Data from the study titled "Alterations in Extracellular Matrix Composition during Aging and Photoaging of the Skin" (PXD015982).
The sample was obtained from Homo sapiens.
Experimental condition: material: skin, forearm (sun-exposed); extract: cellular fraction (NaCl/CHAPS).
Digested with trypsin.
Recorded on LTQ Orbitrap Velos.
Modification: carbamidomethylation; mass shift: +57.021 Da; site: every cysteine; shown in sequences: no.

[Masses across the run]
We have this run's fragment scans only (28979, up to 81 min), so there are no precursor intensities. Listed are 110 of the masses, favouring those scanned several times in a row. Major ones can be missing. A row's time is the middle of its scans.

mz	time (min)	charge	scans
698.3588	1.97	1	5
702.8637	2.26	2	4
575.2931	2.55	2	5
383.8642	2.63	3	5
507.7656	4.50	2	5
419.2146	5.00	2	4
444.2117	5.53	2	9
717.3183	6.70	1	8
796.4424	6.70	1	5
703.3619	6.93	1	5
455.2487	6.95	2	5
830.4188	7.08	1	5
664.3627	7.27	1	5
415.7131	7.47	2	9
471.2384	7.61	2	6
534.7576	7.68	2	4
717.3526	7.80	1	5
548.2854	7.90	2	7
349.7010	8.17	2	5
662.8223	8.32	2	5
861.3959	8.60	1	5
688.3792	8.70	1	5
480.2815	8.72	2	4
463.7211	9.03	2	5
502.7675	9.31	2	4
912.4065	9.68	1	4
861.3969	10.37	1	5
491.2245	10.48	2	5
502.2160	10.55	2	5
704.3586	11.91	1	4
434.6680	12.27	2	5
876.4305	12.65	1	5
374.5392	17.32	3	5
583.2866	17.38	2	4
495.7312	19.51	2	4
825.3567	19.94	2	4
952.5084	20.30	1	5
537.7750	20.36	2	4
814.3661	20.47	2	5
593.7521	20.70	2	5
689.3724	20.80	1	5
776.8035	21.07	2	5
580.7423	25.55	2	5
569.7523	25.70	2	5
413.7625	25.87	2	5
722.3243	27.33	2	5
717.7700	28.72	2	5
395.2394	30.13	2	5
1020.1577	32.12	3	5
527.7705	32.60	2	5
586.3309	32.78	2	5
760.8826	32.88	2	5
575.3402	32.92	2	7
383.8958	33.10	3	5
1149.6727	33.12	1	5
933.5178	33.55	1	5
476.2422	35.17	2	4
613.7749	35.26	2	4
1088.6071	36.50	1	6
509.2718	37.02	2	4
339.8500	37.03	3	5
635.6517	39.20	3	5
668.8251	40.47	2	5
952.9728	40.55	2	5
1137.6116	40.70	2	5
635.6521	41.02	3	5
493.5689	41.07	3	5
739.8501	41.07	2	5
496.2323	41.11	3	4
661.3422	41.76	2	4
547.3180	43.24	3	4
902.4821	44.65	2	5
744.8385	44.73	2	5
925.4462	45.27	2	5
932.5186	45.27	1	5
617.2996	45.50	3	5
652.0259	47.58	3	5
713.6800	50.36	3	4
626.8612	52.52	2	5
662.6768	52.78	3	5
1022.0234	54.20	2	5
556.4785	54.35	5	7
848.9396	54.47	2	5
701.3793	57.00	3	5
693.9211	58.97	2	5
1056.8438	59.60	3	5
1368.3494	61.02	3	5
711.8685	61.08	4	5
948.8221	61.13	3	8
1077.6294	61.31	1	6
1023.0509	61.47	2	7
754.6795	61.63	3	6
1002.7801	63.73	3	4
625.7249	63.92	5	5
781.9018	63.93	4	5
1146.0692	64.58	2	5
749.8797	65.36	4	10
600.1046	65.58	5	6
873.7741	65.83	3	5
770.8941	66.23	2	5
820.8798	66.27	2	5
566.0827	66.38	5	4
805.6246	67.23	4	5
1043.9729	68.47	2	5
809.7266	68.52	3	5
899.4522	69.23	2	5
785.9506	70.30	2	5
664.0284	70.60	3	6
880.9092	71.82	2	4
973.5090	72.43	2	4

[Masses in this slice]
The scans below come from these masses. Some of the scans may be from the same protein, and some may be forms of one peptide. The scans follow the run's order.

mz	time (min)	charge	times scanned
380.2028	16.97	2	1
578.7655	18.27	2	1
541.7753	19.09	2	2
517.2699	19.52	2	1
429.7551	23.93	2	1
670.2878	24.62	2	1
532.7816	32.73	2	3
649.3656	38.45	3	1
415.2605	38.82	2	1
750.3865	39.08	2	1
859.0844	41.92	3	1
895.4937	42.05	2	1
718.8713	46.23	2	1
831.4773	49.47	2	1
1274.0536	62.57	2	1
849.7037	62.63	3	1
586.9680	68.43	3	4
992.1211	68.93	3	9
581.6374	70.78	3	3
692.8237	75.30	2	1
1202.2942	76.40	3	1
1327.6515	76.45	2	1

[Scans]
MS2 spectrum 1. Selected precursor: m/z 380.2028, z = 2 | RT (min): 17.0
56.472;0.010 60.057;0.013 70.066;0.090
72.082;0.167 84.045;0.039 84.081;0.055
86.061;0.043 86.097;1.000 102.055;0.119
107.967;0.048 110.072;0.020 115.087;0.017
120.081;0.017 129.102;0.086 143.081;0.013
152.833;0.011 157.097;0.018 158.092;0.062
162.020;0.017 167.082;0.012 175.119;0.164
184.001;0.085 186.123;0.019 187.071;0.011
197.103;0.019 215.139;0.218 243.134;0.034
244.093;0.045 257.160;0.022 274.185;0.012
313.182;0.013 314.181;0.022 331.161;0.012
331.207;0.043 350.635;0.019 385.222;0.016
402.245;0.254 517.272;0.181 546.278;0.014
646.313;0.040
Ion assignments: y1 +R (175.119) | y2 +V (274.185) | y3 +G (331.207) | y4 +A (402.245) | y5 +D (517.272) | y6 +E (646.313) | b2 +LE (243.134) | y1-NH3 (158.092) | y2-NH3 (257.160) | y3-NH3 (314.181) | y4-NH3 (385.222) | a2 (215.139) | internal GV-CO (129.102) | internal GV (157.097) | internal DA (187.071) | internal DAG (244.093) | imm(V) (72.082) | imm(E-H2O) (84.045) | imm(L/I) (86.097) | imm(E) (102.055)
Top hit: LEDAGVR (near certain, 99%)
From: Ribonuclease inhibitor (RNH1, P13489)

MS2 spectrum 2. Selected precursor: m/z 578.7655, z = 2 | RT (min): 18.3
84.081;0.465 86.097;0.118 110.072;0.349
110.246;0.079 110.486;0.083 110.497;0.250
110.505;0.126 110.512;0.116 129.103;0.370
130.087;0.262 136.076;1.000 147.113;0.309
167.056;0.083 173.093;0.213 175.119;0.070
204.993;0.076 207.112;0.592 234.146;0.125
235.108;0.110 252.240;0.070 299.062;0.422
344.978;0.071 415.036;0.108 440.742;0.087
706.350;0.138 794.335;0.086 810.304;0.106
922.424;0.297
Ion assignments: none
Top hit: unknown

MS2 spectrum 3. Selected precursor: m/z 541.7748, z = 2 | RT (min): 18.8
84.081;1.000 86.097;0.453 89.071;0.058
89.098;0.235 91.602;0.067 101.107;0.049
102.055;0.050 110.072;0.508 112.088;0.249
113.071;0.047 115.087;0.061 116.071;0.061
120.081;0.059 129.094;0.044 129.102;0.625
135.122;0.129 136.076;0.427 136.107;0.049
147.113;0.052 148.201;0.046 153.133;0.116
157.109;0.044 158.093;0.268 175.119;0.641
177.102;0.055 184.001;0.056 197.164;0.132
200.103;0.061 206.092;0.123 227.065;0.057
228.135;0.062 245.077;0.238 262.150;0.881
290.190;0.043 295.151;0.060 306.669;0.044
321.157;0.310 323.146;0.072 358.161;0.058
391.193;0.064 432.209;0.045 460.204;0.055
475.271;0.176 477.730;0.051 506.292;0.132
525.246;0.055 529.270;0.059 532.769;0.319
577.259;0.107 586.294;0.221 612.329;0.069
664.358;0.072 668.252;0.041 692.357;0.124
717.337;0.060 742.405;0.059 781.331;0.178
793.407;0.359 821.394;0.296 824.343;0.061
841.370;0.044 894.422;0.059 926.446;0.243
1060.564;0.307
Ion assignments: y1 +R (175.119) | y2 +S (262.150) | y3 +E (391.193) | y5 +GE (577.259) | y7 +LE[+21.9819] (841.370) | y8^2 +L (477.730) | b4 (506.292) | b6 +GE (692.357) | b7 +E (821.394) | y1-H2O (157.109) | y1-NH3 (158.093) | y7-NH3 (824.343) | a1 (101.107) | a7 (793.407) | p-H2O^2 (532.769) | imm(K-NH3) (84.081) | imm(L/I) (86.097) | imm(E) (102.055) | imm(R-NH3) (112.088)
Top hit: KLLEGEESR, carrying a sodium ion in place of a proton (+21.982 Da) at an undetermined site (very likely, 90%)
From: Vimentin (VIM, P08670) (or a close relative)

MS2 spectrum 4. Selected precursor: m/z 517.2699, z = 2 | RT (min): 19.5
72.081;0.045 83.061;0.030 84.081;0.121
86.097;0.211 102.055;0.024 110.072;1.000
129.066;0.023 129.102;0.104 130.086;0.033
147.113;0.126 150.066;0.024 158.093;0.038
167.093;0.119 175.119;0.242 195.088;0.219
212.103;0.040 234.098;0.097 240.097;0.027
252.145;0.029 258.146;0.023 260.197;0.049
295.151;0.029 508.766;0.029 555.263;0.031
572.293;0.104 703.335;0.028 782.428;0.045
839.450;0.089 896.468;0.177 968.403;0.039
Ion assignments: y1 +R (175.119) | y4 +PYH (572.293) | y6 +PL (782.428) | y7 +G (839.450) | y8 +G (896.468) | b2 +HG (195.088) | y1-NH3 (158.093) | y2-NH3 (295.151) | y4-NH3 (555.263) | b3-H2O (234.098) | a2 (167.093) | internal GGP (212.103) | imm(L/I) (86.097) | imm(H) (110.072)
Top hit: HGGPLPYHR (near certain, 99%)
From: Amine oxidase [copper-containing] 3 (AOC3, Q16853) (or a close relative)

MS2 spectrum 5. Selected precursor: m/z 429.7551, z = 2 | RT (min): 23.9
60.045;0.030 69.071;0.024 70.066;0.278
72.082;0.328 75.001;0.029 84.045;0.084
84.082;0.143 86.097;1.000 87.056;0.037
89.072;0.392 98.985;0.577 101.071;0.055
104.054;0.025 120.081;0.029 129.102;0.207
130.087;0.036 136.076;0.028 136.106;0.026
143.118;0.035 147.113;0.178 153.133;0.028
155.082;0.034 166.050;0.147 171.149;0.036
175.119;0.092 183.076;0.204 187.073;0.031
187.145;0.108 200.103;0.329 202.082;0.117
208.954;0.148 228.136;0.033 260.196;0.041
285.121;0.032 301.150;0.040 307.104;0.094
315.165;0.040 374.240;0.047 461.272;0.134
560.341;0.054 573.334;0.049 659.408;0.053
Ion assignments: y1 +K (147.113) | y2 +L (260.196) | y3 +N (374.240) | y4 +S (461.272) | y5 +V (560.341) | y6 +V (659.408) | b2 +AQ (200.103) | y1-H2O (129.102) | y1-NH3 (130.087) | b2-NH3 (183.076) | internal SN (202.082) | internal QV (228.136) | internal VSN (301.150) | internal SNL (315.165) | imm(S) (60.045) | imm(V) (72.082) | imm(Q-NH3) (84.045) | imm(K-NH3) (84.082) | imm(L/I) (86.097) | imm(N) (87.056) | imm(Q) (101.071)
Top hit: AQVVSNLK (near certain, 99%)
From: Talin-1 (TLN1, Q9Y490)

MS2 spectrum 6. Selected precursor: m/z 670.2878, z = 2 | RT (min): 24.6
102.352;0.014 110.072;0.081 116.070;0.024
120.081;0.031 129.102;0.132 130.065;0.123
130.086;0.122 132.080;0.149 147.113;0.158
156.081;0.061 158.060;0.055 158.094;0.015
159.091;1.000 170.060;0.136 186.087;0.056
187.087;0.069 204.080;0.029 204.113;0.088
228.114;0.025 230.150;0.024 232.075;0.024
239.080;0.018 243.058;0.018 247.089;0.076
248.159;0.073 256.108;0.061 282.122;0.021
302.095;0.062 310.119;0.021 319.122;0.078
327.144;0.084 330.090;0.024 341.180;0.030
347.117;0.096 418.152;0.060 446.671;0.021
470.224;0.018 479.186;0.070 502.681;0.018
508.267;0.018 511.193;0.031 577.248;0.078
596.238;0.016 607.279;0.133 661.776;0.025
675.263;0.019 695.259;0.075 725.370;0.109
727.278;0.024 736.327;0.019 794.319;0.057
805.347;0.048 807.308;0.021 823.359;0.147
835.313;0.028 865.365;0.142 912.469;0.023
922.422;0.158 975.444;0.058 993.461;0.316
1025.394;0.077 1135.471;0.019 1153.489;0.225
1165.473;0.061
Ion assignments: y1 +K (147.113) | y2 +T (248.159) | y4 +E[+21.9819]A (470.224) | y5 +H (607.279) | y6 +E (736.327) | y7 +S (823.359) | y8 +V (922.422) | y9 +A (993.461) | y10 +C (1153.489) | y10^2 (577.248) | b2 +WC (347.117) | b3 +A (418.152) | b8^2 (511.193) | y1-H2O (129.102) | y1-NH3 (130.086) | y2-H2O (230.150) | y7-H2O (805.347) | y9-H2O (975.444) | y10-H2O (1135.471) | a2 (319.122) | p-NH3^2 (661.776) | internal CA-CO (204.080) | internal CA (232.075) | imm(H) (110.072) | imm(W) (159.091)
Top hit: WCAVSEHEATK plus a sodium ion in place of a proton (+21.982 Da), site not determined (very likely, 90%)
From: Serotransferrin (TF, P02787)

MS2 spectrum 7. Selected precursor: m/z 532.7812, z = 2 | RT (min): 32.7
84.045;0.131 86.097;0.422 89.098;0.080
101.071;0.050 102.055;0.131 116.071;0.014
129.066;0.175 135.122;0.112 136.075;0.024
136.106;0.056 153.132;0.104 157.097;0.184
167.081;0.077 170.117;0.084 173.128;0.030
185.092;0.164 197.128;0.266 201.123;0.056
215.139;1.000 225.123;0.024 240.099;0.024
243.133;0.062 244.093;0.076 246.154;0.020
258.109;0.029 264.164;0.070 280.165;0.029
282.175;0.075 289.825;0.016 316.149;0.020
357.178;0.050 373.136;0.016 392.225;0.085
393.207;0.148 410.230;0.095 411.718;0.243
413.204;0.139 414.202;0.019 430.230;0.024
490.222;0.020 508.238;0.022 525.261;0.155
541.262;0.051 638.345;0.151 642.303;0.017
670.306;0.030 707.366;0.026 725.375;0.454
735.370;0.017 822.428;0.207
Ion assignments: y1 +K[+6.0201] (153.132) | y2 +E (282.175) | y3 +Q (410.230) | y4 +D (525.261) | y5 +L (638.345) | y6 +S (725.375) | y7 +P (822.428) | y7^2 (411.718) | b2 +EI (243.133) | y1-H2O (135.122) | y1-NH3 (136.106) | y2-H2O (264.164) | y3-H2O (392.225) | y3-NH3 (393.207) | y4-NH3 (508.238) | y6-H2O (707.366) | b2-H2O (225.123) | a1 (102.055) | a2 (215.139) | internal PS-CO (157.097) | internal PS-H2O (167.081) | internal SL-CO (173.128) | internal PS (185.092) | internal SL (201.123) | internal QE-H2O (240.099) | internal DQ (244.093) | internal QE (258.109) | internal SLD (316.149) | internal LDQ (357.178) | internal DQE (373.136) | internal PSLD (413.204) | internal PSLDQ (541.262) | internal PSLDQE (670.306) | imm(E-H2O) (84.045) | imm(L/I) (86.097) | imm(Q) (101.071)
Top hit: EIPSLDQEK[+6.0201] (near certain, 99%)
From: Latent-transforming growth factor beta-binding protein 1 (LTBP1, Q14766)

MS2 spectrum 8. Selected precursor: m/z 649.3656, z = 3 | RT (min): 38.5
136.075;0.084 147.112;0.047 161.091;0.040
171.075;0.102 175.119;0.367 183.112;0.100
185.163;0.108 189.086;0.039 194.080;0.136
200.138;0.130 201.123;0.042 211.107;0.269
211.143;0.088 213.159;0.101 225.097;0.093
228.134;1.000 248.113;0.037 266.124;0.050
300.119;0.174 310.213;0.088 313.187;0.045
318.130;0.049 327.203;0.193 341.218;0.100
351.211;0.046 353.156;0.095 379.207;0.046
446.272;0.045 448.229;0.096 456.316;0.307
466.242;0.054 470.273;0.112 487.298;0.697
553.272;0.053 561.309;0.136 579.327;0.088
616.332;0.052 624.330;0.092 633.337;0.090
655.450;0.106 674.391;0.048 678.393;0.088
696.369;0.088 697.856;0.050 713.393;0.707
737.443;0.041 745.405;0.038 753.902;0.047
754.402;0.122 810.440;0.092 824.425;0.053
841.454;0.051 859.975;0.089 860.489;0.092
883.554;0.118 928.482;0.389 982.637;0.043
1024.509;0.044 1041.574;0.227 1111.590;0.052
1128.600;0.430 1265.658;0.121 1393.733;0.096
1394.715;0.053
Ion assignments: y1 +R (175.119) | y4 +PSK (487.298) | y5 +E (616.332) | y6 +P (713.393) | y7 +Q (841.454) | y8 +S (928.482) | y9 +L (1041.574) | y10 +S (1128.600) | y11 +H (1265.658) | y11^2 (633.337) | y13 +GA (1393.733) | y14^2 +L (753.902) | y15^2 +L (810.440) | y16^2 +V (859.975) | b2 +VQ (228.134) | b3 +V (327.203) | y4-NH3 (470.273) | y6-NH3 (696.369) | y7-NH3 (824.425) | y11-H2O^2 (624.330) | b2-NH3 (211.107) | a2 (200.138) | internal SL-H2O (183.112) | internal VL-CO (185.163) | internal SL (201.123) | internal VL (213.159) | internal HS (225.097) | internal GAH (266.124) | internal PSK (313.187) | internal QVL (341.218) | internal GAHS (353.156) | internal LGAH (379.207)
Top hit: VQVLLGAHSLSQPEPSKR (near certain, 99%)
From: Complement factor D (CFD, P00746)

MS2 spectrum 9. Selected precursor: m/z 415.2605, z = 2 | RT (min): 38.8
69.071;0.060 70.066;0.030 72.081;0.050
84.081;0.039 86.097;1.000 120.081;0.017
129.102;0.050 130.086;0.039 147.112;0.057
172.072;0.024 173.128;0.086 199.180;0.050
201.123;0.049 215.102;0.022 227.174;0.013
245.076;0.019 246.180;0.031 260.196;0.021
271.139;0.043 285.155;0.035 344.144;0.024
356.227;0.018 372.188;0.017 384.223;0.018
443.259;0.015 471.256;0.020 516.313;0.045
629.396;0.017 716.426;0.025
Ion assignments: y1 +K (147.112) | y2 +V (246.180) | y5 +GNV (516.313) | y6 +I (629.396) | y7 +S (716.426) | b2 +IS (201.123) | y1-H2O (129.102) | y1-NH3 (130.086) | a2 (173.128) | internal GN (172.072) | internal GNV (271.139) | internal IGN (285.155) | internal SIGN (372.188) | internal IGNV (384.223) | imm(V) (72.081) | imm(K-NH3) (84.081) | imm(L/I) (86.097)
Top hit: ISIGNVVK (near certain, 99%)
From: Talin-1 (TLN1, Q9Y490)

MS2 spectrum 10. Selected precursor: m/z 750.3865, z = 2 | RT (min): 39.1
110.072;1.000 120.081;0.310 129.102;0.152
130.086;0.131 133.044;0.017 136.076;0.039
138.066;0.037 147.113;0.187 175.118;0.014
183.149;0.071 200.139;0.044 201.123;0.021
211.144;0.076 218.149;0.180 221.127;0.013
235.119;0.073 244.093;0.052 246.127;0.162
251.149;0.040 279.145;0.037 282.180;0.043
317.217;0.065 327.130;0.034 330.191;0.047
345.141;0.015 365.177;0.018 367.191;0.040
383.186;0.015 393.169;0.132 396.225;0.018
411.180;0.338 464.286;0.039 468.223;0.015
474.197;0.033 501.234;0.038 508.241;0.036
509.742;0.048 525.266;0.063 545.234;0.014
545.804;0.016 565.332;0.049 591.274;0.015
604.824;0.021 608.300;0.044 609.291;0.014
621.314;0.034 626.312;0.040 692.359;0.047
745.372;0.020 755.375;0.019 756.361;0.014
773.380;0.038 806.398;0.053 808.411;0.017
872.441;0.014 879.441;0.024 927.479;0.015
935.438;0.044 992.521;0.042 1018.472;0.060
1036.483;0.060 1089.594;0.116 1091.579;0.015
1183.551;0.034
Ion assignments: y1 +K (147.113) | y2 +A (218.149) | y3 +V (317.217) | y4 +F (464.286) | y5 +T (565.332) | y7 +NE (808.411) | y8 +A (879.441) | y10 +PL (1089.594) | b3 +CLH (411.180) | b4 +P (508.241) | b5 +L (621.314) | b6 +A (692.359) | b7 +N (806.398) | b8 +E (935.438) | b8^2 (468.223) | b9 +T (1036.483) | b10 +F (1183.551) | y1-H2O (129.102) | y1-NH3 (130.086) | y2-H2O (200.139) | y2-NH3 (201.123) | y11-H2O^2 (604.824) | b3-H2O (393.169) | b9-H2O (1018.472) | b9-H2O^2 (509.742) | a1 (133.044) | a2 (246.127) | a3 (383.186) | internal PL-CO (183.149) | internal PL (211.144) | internal HP (235.119) | internal NE (244.093) | internal LH (251.149) | internal PLA (282.180) | internal NET-H2O (327.130) | internal NET (345.141) | internal PLAN (396.225) | internal PLANE (525.266) | internal PLANET (626.312) | imm(H) (110.072) | imm(F) (120.081)
Top hit: CLHPLANETFVAK (near certain, 99%)
From: Four and a half LIM domains protein 1 (FHL1, Q13642)

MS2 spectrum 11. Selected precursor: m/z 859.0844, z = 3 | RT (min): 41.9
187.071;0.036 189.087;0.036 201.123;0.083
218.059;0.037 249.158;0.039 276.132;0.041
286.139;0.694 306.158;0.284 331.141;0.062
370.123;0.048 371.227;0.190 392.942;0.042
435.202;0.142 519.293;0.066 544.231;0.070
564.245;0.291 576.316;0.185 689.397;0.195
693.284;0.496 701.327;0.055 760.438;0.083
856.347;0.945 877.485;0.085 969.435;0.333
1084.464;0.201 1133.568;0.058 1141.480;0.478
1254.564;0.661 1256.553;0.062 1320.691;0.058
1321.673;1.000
Ion assignments: none
Top hit: unknown

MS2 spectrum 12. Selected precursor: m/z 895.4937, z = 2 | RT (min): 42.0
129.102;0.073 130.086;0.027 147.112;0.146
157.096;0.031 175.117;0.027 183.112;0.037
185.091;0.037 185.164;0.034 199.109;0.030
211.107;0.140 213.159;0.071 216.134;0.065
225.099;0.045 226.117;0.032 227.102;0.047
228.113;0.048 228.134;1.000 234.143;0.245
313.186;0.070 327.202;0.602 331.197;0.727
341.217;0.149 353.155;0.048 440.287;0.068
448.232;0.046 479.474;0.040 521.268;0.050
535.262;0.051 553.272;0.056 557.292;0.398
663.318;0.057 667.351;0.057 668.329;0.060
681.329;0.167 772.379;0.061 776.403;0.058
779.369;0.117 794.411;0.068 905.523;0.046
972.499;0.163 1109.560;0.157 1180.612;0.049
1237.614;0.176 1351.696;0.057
Compared with scan 8, the neutral mass is about 156.10 Da lighter. The peaks in common include that scan's b2 and b3. Shifted by that mass: scan 8's y4 to 331.197 (y3 here), y6 to 557.292 (y5 here), y8 to 772.379 (y7 here), y10 to 972.499 (y9 here), y11 to 1109.560 (y10 here).
Ion assignments: y1 +K (147.112) | y2 +S (234.143) | y3 +P (331.197) | y5 +PE (557.292) | y7 +SQ (772.379) | y9 +SL (972.499) | y10 +H (1109.560) | y11 +A (1180.612) | y12 +G (1237.614) | b2 +VQ (228.134) | b3 +V (327.202) | b4 +L (440.287) | b9 (905.523) | y1-H2O (129.102) | y1-NH3 (130.086) | y2-H2O (216.134) | y3-H2O (313.186) | y6-H2O (667.351) | y6-NH3 (668.329) | b2-NH3 (211.107) | internal PS-CO (157.096) | internal PS (185.091) | internal VL-CO (185.164) | internal PE-CO (199.109) | internal VL (213.159) | internal HS (225.099) | internal QP (226.117) | internal PE (227.102) | internal QVL (341.217) | internal GAHS (353.155)
Top hit: VQVLLGAHSLSQPEPSK (near certain, 99%)
From: Complement factor D (CFD, P00746)

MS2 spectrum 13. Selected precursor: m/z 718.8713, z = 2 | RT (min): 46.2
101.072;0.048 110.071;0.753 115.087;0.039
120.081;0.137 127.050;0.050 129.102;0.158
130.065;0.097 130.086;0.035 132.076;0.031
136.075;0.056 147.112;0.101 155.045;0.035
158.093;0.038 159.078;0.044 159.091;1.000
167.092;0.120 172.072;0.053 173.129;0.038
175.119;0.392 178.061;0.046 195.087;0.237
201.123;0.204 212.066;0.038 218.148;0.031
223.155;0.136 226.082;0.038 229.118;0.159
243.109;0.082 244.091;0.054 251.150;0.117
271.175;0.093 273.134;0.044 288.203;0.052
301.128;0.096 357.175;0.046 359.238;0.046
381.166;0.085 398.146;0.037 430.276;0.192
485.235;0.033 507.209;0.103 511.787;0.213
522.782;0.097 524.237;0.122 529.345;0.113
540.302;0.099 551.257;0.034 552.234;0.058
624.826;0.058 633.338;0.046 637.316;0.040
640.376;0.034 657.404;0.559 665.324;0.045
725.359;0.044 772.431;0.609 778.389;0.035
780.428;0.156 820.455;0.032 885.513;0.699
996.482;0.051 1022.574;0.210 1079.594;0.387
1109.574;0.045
Ion assignments: y1 +R (175.119) | y2 +L (288.203) | y3 +A (359.238) | y4 +A (430.276) | y5 +V (529.345) | y6 +Q (657.404) | y7 +D (772.431) | y8 +L (885.513) | y9 +H (1022.574) | y9^2 (511.787) | y10 +G (1079.594) | y10^2 (540.302) | y11^2 +W (633.338) | b2 +GN (172.072) | b5 +WGH (552.234) | y1-NH3 (158.093) | y2-NH3 (271.175) | y6-NH3 (640.376) | y11-NH3^2 (624.826) | b2-NH3 (155.045) | b4-NH3 (398.146) | a5 (524.237) | internal GH-CO (167.092) | internal GH (195.087) | internal LD-CO (201.123) | internal HL-CO (223.155) | internal LD (229.118) | internal DQ (244.091) | internal HL (251.150) | internal NW-CO (273.134) | internal NW (301.128) | internal LDQ (357.175) | internal WGH (381.166) | imm(Q) (101.072) | imm(H) (110.071) | imm(W) (159.091)
Top hit: GNWGHLDQVAALR (near certain, 99%)
From: Liver carboxylesterase 1 (CES1, P23141)

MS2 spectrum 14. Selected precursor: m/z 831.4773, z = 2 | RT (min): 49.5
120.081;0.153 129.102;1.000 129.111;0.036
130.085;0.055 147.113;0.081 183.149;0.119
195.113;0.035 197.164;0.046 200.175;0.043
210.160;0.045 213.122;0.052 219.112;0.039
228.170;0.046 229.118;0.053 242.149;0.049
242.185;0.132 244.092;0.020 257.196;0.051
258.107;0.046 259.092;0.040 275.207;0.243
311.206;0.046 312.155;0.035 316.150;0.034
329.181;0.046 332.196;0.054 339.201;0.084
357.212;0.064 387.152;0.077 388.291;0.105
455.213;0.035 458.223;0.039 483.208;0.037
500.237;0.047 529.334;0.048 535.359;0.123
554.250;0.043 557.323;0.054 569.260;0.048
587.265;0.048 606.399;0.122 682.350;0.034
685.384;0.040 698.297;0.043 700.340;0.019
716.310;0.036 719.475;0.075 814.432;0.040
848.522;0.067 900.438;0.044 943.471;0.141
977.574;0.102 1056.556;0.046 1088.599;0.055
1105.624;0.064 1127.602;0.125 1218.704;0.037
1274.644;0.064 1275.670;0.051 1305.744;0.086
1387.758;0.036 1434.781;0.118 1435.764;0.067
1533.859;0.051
Ion assignments: y1 +K (147.113) | y2 +K (275.207) | y3 +L (388.291) | y4 +F (535.359) | y5 +A (606.399) | y6 +I (719.475) | y7 +E (848.522) | y8 +E (977.574) | y9 +Q (1105.624) | y10 +L (1218.704) | y11 +S (1305.744) | y12 +E (1434.781) | y13 +V (1533.859) | b2 +KV (228.170) | b3 +E (357.212) | b5 +SL (557.323) | b6 +Q (685.384) | b7 +E (814.432) | b8 +E (943.471) | b9 +I (1056.556) | b10 +A (1127.602) | b11 +F (1274.644) | b12 +L (1387.758) | y1-H2O (129.102) | y1-NH3 (130.085) | y2-H2O (257.196) | y9-NH3 (1088.599) | b2-H2O (210.160) | b3-H2O (339.201) | a2 (200.175) | a5 (529.334) | internal AF (219.112) | internal VE (229.118) | internal LQ (242.149) | internal LK (242.185) | internal QE (258.107) | internal EE (259.092) | internal VES (316.150) | internal SLQ (329.181) | internal IAF (332.196) | internal QEE (387.152) | internal ESLQ (458.223) | internal LQEE (500.237) | imm(F) (120.081)
Top hit: KVESLQEEIAFLKK (near certain, 99%)
From: Vimentin (VIM, P08670)

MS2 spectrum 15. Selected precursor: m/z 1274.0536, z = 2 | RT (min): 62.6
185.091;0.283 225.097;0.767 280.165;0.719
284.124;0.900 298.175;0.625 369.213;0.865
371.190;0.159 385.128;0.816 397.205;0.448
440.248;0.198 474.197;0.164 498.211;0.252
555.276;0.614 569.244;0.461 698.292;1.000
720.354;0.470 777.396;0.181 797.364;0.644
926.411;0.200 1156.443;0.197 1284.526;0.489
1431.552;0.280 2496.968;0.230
Ion assignments: y7 (720.354) | b2 +SH (225.097) | b3 +C (385.128) | b4 +I (498.211) | b5 +A (569.244) | b6 +E (698.292) | b7 +V (797.364) | b8 +E (926.411) | b11 +NDE (1284.526) | b12 +M[+15.9949] (1431.552) | internal PS (185.091) | internal LPS-H2O (280.165) | internal PAD (284.124) | internal LPS (298.175) | internal PSLA (369.213) | internal LAAD (371.190) | internal PADL (397.205) | internal PSLAA (440.248) | internal CIAE (474.197) | internal PSLAAD (555.276)
Top hit: SHCIAEVENDEM[+15.9949]PADLPSLAADF (very likely, 90%)
From: Albumin (ALB, P02768)

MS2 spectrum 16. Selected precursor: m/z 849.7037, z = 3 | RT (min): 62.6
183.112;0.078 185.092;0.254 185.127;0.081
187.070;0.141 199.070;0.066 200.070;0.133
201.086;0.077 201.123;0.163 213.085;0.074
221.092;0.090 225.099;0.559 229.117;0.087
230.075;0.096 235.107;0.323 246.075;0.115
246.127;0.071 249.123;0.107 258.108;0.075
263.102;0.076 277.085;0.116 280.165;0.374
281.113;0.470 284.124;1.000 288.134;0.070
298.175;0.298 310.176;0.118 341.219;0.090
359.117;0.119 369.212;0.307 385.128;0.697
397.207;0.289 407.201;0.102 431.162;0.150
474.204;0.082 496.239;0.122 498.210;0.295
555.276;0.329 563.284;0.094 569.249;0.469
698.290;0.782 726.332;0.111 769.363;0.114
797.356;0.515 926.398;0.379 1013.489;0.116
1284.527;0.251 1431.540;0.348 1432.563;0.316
Same neutral mass as scan 15, in a different charge state and at about the same time. The peaks in common include that scan's b3, b4, b5, b6, b7, b8, b11 and b12.
Ion assignments: y2 +DF (281.113) | b2 +SH (225.099) | b3 +C (385.128) | b4 +I (498.210) | b5 +A (569.249) | b6 +E (698.290) | b7 +V (797.356) | b8 +E (926.398) | b11 +NDE (1284.527) | b12 +M[+15.9949] (1431.540) | y2-H2O (263.102) | a7 (769.363) | internal SL-H2O (183.112) | internal PS (185.092) | internal IA (185.127) | internal AD (187.070) | internal AE (201.086) | internal SL (201.123) | internal EV (229.117) | internal ND (230.075) | internal AAD (258.108) | internal EM[+15.9949] (277.085) | internal LPS-H2O (280.165) | internal PAD (284.124) | internal LPS (298.175) | internal END (359.117) | internal PSLA (369.212) | internal PADL (397.207) | internal M[+15.9949]PAD (431.162) | internal CIAE (474.204) | internal PSLAAD (555.276)
Top hit: SHCIAEVENDEM[+15.9949]PADLPSLAADF (very likely, 85%)
From: Albumin (ALB, P02768)

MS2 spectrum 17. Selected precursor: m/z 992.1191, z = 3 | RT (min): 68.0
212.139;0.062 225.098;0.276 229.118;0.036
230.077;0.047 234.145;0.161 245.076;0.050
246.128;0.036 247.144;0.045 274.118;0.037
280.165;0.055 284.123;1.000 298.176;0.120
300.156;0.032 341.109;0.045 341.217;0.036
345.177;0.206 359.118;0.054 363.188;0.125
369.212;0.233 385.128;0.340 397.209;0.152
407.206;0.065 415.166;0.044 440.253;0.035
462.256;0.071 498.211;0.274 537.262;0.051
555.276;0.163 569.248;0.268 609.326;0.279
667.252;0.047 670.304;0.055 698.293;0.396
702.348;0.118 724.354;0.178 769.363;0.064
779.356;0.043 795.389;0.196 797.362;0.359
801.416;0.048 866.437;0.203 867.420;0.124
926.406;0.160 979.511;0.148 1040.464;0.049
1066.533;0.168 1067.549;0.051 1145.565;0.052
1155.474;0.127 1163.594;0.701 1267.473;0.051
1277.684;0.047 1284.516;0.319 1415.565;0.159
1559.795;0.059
Compared with scan 15, the neutral mass is about 427.24 Da heavier. The peaks in common include scan 15's b2, b3, b4, b5, b6, b7, b8 and b11.
Ion assignments: y2 +SK (234.145) | y3 +E (363.188) | y4 +V (462.256) | y5 +F (609.326) | y6 +D (724.354) | y7 +A (795.389) | y9 +LA (979.511) | y10 +S (1066.533) | y11 +P (1163.594) | y15 (1559.795) | b2 +SH (225.098) | b3 +C (385.128) | b4 +I (498.211) | b5 +A (569.248) | b6 +E (698.293) | b7 +V (797.362) | b8 +E (926.406) | b10 +ND (1155.474) | b11 +E (1284.516) | b12 +M (1415.565) | y3-H2O (345.177) | b7-H2O (779.356) | a7 (769.363) | internal EV (229.118) | internal ND (230.077) | internal DE (245.076) | internal FV (247.144) | internal LPS-H2O (280.165) | internal PAD (284.123) | internal LPS (298.176) | internal AEV (300.156) | internal END-H2O (341.109) | internal END (359.118) | internal PSLA (369.212) | internal PADL (397.209) | internal MPAD (415.166) | internal PSLAA (440.253) | internal PSLAAD (555.276)
Top hit: SHCIAEVENDEMPADLPSLAADFVESK (near certain, 99%)
From: Albumin (ALB, P02768)

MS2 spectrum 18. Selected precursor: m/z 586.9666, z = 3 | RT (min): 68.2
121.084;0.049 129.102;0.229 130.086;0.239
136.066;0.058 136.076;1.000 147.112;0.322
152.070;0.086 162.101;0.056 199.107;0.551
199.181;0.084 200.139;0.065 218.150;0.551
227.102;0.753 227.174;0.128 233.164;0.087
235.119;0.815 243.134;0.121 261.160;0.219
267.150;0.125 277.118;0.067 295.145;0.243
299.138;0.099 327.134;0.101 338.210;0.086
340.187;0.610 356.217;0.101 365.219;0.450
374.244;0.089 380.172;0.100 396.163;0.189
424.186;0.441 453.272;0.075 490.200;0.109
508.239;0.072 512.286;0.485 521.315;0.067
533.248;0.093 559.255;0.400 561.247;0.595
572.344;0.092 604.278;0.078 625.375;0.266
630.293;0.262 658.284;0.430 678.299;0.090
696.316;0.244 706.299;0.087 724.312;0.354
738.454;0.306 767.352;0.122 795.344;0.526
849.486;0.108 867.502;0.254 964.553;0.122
Ion assignments: y1 +K (147.112) | y2 +A (218.150) | y3 +F (365.219) | y4 +F (512.286) | y5 +L (625.375) | y6 +L (738.454) | y7 +E (867.502) | y8 +P (964.553) | b4 (561.247) | b5 +Y (724.312) | b6 +A (795.344) | y1-H2O (129.102) | y1-NH3 (130.086) | y2-H2O (200.139) | y7-H2O (849.486) | b3-H2O (396.163) | b5-H2O (706.299) | a4 (533.248) | a5 (696.316) | a6 (767.352) | internal PE-CO (199.107) | internal LL-CO (199.181) | internal PE (227.102) | internal LL (227.174) | internal LF-CO (233.164) | internal EL (243.134) | internal LF (261.160) | internal FF-CO (267.150) | internal P[+15.9949]Y (277.118) | internal FF (295.145) | internal ELL-H2O (338.210) | internal PEL (340.187) | internal ELL (356.217) | internal LLF (374.244) | internal P[+15.9949]YF (424.186) | internal PELL (453.272) | internal LLFF (521.315) | internal P[+15.9949]YFYA (658.284) | imm(Y) (136.076)
Top hit: HP[+15.9949]YFYAPELLFFAK (toss-up, 50%); or H[+15.9949]PYFYAPELLFFAK (long shot, 10%)
From: Albumin (ALB, P02768), if the peptide is right

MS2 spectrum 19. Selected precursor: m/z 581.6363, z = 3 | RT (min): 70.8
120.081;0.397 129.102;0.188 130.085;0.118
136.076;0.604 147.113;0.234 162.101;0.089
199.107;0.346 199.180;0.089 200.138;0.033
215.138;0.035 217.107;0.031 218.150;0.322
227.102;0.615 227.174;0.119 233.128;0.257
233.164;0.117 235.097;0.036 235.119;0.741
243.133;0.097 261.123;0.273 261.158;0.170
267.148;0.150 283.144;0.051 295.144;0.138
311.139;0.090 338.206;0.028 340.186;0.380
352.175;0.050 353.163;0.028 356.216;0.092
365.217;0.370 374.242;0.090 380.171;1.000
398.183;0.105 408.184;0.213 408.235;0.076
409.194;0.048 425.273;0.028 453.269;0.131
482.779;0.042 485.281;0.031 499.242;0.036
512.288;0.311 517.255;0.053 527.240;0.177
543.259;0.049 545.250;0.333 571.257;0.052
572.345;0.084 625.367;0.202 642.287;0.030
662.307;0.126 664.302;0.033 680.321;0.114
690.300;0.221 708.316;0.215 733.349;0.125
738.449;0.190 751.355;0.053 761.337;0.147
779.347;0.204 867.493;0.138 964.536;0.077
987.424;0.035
Ion assignments: y1 +K (147.113) | y2 +A (218.150) | y3 +F (365.217) | y4 +F (512.288) | y5 +L (625.367) | y6 +L (738.449) | y7 +E (867.493) | y8 +P (964.536) | y8^2 (482.779) | b2 +HP (235.119) | b3 +Y (398.183) | b4 +F (545.250) | b5 +Y (708.316) | b6 +A (779.347) | y1-H2O (129.102) | y1-NH3 (130.085) | y2-H2O (200.138) | b2-H2O (217.107) | b3-H2O (380.171) | b4-H2O (527.240) | b5-H2O (690.300) | b6-H2O (761.337) | b8-H2O (987.424) | a4 (517.255) | a5 (680.321) | a6 (751.355) | internal PE-CO (199.107) | internal LL-CO (199.180) | internal EL-CO (215.138) | internal PE (227.102) | internal LL (227.174) | internal PY-CO (233.128) | internal LF-CO (233.164) | internal EL (243.133) | internal PY (261.123) | internal LF (261.158) | internal FF-CO (267.148) | internal YF-CO (283.144) | internal FF (295.144) | internal YF (311.139) | internal ELL-H2O (338.206) | internal PEL (340.186) | internal ELL (356.216) | internal LLF (374.242) | internal PELL (453.269) | internal PYFY (571.257) | internal PYFYA (642.287) | imm(F) (120.081) | imm(Y) (136.076)
Top hit: HPYFYAPELLFFAK (near certain, 99%)
From: Albumin (ALB, P02768)

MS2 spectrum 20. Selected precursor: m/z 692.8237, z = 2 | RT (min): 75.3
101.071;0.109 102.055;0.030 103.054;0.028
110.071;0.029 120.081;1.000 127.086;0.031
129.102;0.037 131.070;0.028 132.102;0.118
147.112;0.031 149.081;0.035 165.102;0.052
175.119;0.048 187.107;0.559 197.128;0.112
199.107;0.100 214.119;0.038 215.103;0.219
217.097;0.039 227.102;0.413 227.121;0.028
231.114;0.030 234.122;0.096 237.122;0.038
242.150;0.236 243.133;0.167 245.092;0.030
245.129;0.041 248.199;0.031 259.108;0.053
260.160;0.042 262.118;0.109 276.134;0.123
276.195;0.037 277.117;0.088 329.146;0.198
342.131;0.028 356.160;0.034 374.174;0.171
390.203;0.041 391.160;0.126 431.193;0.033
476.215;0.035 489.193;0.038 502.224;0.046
Ion assignments: y1 +L (132.102) | y2 +Q (260.160) | b2 +DV (215.103) | b3 +N (329.146) | b4 +F (476.215) | y2-H2O (242.150) | y2-NH3 (243.133) | y3-NH3 (390.203) | a2 (187.107) | internal PE-CO (199.107) | internal VN (214.119) | internal PE (227.102) | internal NF-CO (234.122) | internal FP (245.129) | internal FE-H2O (259.108) | internal NF (262.118) | internal FQ (276.134) | internal FE (277.117) | internal EFP-H2O (356.160) | internal EFP (374.174) | internal NFE (391.160) | imm(Q) (101.071) | imm(E) (102.055) | imm(F) (120.081)
Top hit: DVNFEFPEFQL (likely, 65%)
From: Small ribosomal subunit protein eS7 (RPS7, P62081), if the peptide is right

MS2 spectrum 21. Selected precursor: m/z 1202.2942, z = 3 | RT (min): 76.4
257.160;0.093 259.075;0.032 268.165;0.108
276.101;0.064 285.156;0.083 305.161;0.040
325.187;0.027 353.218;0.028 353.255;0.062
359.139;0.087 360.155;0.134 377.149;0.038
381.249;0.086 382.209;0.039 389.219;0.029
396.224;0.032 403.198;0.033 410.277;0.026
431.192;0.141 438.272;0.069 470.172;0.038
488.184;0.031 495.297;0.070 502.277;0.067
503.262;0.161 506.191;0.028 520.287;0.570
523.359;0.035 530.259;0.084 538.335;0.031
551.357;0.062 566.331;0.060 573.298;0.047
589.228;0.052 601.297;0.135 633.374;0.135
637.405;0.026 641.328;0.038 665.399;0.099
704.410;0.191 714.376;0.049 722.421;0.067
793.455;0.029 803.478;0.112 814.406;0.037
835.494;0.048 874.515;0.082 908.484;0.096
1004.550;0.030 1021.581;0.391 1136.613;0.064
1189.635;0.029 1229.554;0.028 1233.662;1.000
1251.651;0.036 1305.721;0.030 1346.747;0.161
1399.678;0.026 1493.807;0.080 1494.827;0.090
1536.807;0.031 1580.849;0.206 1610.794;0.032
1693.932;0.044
Ion assignments: y4 (520.287) | y5 +I (633.374) | y6 +A (704.410) | y7 +V (803.478) | y8 +A (874.515) | y9 +F (1021.581) | y10 +D (1136.613) | y11 +P (1233.662) | y12 +I (1346.747) | y13 +F (1493.807) | y14 +S (1580.849) | y15 +I (1693.932) | b4 (285.156) | b5 +P (382.209) | b6 +I (495.297) | b8 +GI (665.399) | b9 +G (722.421) | b15 (1305.721) | y2-NH3 (305.161) | y4-H2O (502.277) | y4-NH3 (503.262) | y9-NH3 (1004.550) | a4 (257.160) | a8 (637.405) | internal AVP (268.165) | internal M[+15.9949]Q (276.101) | internal GAVP (325.187) | internal M[+15.9949]QT-H2O (359.139) | internal PDF (360.155) | internal M[+15.9949]QT (377.149) | internal AVPI (381.249) | internal FAVA (389.219) | internal PDFA (431.192) | internal PIGIG (438.272) | internal TEM[+15.9949]Q (506.191) | internal PDFAV (530.259) | internal PIGIGI (551.357) | internal PDFAVA (601.297)
Top hit: GGAVPIGIGIGNADITEM[+15.9949]QTISFIPDFAVAIPTFR (near certain, 99%)
From: Collagen alpha-3(VI) chain (COL6A3, P12111)

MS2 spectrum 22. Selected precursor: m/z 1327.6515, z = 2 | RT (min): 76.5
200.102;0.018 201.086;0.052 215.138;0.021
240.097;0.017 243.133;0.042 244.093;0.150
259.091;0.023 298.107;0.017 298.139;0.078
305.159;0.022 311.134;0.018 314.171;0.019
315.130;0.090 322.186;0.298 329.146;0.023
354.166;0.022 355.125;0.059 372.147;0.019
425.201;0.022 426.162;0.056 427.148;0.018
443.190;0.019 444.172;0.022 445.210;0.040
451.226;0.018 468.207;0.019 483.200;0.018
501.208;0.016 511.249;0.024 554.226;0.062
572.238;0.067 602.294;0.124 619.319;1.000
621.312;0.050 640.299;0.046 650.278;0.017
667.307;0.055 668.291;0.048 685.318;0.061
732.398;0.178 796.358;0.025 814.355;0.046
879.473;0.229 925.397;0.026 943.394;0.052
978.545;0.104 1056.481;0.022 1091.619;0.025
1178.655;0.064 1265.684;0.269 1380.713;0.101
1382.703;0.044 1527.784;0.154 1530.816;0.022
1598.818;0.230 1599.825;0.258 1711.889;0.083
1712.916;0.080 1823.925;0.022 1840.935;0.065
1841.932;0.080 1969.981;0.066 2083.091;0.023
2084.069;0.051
Ion assignments: y2 +FR (322.186) | y3 +E (451.226) | y5 +PA (619.319) | y6 +I (732.398) | y7 +F (879.473) | y8 +V (978.545) | y9 +L (1091.619) | y10 +S (1178.655) | y11 +S (1265.684) | y12 +D (1380.713) | y13 +F (1527.784) | y14 +A (1598.818) | y15 +I (1711.889) | y16 +E (1840.935) | y17 +E (1969.981) | y18 +L (2083.091) | b3 +GAD (244.093) | b4 +Q (372.147) | b5 +A (443.190) | b6 +E (572.238) | b7 +L (685.318) | b8 +E (814.355) | b9 +E (943.394) | b10 +I (1056.481) | y2-NH3 (305.159) | y5-NH3 (602.294) | y16-NH3 (1823.925) | b4-NH3 (355.125) | b5-NH3 (426.162) | b6-H2O (554.226) | b7-H2O (667.307) | b7-NH3 (668.291) | b8-H2O (796.358) | b9-H2O (925.397) | internal QA (200.102) | internal AE (201.086) | internal EL-CO (215.138) | internal EL (243.133) | internal EE (259.091) | internal PAE (298.139) | internal QAE-H2O (311.134) | internal AEL (314.171) | internal ADQ (315.130) | internal QAE (329.146) | internal DQAE (444.172) | internal PAEF (445.210) | y14 isotope (1599.825) | y16 isotope (1841.932)
Top hit: GADQAELEEIAFDSSLVFIPAEFR (near certain, 99%)
From: Collagen alpha-3(VI) chain (COL6A3, P12111)

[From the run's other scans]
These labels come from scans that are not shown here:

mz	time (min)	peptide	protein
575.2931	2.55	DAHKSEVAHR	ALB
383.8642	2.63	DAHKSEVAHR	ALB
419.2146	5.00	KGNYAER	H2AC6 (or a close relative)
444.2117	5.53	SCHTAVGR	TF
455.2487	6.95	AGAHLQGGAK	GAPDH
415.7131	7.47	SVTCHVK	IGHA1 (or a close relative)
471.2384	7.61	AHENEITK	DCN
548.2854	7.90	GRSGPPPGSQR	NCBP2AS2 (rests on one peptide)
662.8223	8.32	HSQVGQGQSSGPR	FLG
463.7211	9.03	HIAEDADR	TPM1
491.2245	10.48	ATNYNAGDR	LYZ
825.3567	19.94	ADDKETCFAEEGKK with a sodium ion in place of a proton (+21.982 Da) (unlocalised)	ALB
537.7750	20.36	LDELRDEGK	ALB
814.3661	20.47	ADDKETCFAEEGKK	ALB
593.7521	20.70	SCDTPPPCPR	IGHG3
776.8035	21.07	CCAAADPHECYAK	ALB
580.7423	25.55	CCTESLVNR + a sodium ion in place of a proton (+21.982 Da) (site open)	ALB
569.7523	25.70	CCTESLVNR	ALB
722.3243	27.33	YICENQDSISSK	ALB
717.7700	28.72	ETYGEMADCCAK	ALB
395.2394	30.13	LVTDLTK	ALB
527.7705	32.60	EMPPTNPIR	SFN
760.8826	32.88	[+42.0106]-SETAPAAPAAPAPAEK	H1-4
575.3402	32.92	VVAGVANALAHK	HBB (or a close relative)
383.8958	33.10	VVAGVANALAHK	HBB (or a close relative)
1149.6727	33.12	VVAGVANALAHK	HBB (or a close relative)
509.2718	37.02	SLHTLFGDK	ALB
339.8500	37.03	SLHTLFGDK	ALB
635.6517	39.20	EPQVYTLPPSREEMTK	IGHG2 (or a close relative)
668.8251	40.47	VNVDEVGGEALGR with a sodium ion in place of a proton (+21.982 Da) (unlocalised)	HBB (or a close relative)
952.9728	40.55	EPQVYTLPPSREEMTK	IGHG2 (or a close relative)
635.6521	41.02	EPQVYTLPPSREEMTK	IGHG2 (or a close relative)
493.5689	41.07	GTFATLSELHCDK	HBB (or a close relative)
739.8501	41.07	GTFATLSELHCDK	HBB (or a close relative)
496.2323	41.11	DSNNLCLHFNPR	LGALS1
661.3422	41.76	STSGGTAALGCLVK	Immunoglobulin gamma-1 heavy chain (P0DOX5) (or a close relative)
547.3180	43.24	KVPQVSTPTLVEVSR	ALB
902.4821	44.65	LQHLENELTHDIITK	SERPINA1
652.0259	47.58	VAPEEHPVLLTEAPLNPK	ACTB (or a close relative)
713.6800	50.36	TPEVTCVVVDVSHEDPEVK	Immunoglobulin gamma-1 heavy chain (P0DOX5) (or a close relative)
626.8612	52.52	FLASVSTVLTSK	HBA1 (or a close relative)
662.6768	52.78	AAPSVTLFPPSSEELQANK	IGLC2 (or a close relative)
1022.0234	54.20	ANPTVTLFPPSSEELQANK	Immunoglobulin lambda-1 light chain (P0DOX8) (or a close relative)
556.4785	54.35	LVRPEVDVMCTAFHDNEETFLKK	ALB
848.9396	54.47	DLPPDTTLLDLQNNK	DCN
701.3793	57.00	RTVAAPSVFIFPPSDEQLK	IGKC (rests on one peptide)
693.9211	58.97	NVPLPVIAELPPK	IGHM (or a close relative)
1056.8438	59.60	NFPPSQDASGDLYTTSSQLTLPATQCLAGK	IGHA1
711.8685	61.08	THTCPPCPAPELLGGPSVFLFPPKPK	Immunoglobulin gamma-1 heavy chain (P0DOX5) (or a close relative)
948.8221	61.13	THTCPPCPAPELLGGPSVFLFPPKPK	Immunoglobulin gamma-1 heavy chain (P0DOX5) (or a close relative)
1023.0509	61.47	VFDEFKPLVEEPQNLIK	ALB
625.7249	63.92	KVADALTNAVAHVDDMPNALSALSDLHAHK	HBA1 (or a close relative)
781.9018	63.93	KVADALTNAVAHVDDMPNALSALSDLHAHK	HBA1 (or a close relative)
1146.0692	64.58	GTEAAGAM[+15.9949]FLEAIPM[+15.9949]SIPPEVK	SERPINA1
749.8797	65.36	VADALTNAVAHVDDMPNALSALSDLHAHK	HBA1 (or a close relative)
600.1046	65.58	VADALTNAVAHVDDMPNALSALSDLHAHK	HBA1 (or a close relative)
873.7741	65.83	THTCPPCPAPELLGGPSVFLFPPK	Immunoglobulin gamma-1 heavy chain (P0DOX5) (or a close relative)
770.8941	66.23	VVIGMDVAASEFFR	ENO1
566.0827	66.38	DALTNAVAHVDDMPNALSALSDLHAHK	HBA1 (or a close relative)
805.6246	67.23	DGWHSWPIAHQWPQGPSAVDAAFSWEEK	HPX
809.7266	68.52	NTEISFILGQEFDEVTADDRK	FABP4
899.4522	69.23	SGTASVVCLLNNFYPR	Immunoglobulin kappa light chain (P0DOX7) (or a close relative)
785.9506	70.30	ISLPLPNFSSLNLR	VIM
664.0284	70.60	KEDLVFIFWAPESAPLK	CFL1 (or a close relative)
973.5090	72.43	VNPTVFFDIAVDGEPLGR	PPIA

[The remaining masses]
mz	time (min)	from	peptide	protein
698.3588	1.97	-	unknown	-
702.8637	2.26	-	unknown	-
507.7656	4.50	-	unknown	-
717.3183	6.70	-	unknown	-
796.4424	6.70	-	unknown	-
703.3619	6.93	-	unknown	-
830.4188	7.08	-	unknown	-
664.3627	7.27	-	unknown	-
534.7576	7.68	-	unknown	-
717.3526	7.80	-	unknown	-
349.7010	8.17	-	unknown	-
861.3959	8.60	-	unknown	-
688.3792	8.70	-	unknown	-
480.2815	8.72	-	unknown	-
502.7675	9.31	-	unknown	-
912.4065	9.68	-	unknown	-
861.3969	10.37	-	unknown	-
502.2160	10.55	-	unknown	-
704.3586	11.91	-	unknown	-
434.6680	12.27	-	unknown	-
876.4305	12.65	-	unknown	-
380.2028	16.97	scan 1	LEDAGVR	RNH1
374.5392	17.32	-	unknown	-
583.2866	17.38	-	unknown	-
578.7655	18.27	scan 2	unknown	-
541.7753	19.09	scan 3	KLLEGEESR and a sodium ion in place of a proton (+21.982 Da), position not fixed by the fragments	VIM (or a close relative)
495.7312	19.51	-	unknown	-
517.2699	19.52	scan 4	HGGPLPYHR	AOC3 (or a close relative)
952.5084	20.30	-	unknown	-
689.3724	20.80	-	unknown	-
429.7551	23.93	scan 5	AQVVSNLK	TLN1
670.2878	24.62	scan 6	WCAVSEHEATK with a sodium ion in place of a proton (+21.982 Da); the site is not settled	TF
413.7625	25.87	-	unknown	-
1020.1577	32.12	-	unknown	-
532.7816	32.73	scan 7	EIPSLDQEK[+6.0201]	LTBP1
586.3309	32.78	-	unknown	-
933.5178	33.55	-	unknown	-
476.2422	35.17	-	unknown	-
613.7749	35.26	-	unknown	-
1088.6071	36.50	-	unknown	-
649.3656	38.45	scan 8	VQVLLGAHSLSQPEPSKR	CFD
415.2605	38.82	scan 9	ISIGNVVK	TLN1
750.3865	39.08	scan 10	CLHPLANETFVAK	FHL1
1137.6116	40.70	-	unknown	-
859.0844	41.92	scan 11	unknown	-
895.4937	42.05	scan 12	VQVLLGAHSLSQPEPSK	CFD
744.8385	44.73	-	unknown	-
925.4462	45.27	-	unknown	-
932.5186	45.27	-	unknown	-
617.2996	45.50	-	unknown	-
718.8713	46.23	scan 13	GNWGHLDQVAALR	CES1
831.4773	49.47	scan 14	KVESLQEEIAFLKK	VIM
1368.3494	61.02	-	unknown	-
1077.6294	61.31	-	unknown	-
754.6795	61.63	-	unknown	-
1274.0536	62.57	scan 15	SHCIAEVENDEM[+15.9949]PADLPSLAADF	ALB
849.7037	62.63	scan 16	SHCIAEVENDEM[+15.9949]PADLPSLAADF	ALB
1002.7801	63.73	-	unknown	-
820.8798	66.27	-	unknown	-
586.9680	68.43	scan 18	HP[+15.9949]YFYAPELLFFAK (uncertain)	ALB, if the peptide is right
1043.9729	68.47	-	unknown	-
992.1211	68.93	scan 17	SHCIAEVENDEMPADLPSLAADFVESK	ALB
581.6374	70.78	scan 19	HPYFYAPELLFFAK	ALB
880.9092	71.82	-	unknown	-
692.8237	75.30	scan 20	DVNFEFPEFQL (uncertain)	RPS7, if the peptide is right
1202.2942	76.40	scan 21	GGAVPIGIGIGNADITEM[+15.9949]QTISFIPDFAVAIPTFR	COL6A3
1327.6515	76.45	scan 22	GADQAELEEIAFDSSLVFIPAEFR	COL6A3

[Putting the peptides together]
- Scans 3 and 14: 2 peptides of Vimentin (VIM, P08670). These scans cover residues 223-236 and 402-410 of its 466 residues. 1 of the peptides could also come from a close relative.
- Scans 5 and 9: 2 peptides of Talin-1 (TLN1, Q9Y490). These scans cover residues 8-15 and 1299-1306 of its 2541 residues.
- Scans 8 and 12: 2 peptides of Complement factor D (CFD, P00746). These scans cover residues 76-93 of its 253 residues.
- Scans 15, 16, 17 and 19: 3 peptides of Albumin (ALB, P02768). These scans cover residues 170-183 and 311-337 of its 609 residues. Scan 18 may belong here too.
- Scans 21 and 22: 2 peptides of Collagen alpha-3(VI) chain (COL6A3, P12111). These scans cover residues 586-609 and 1158-1192 of its 3177 residues.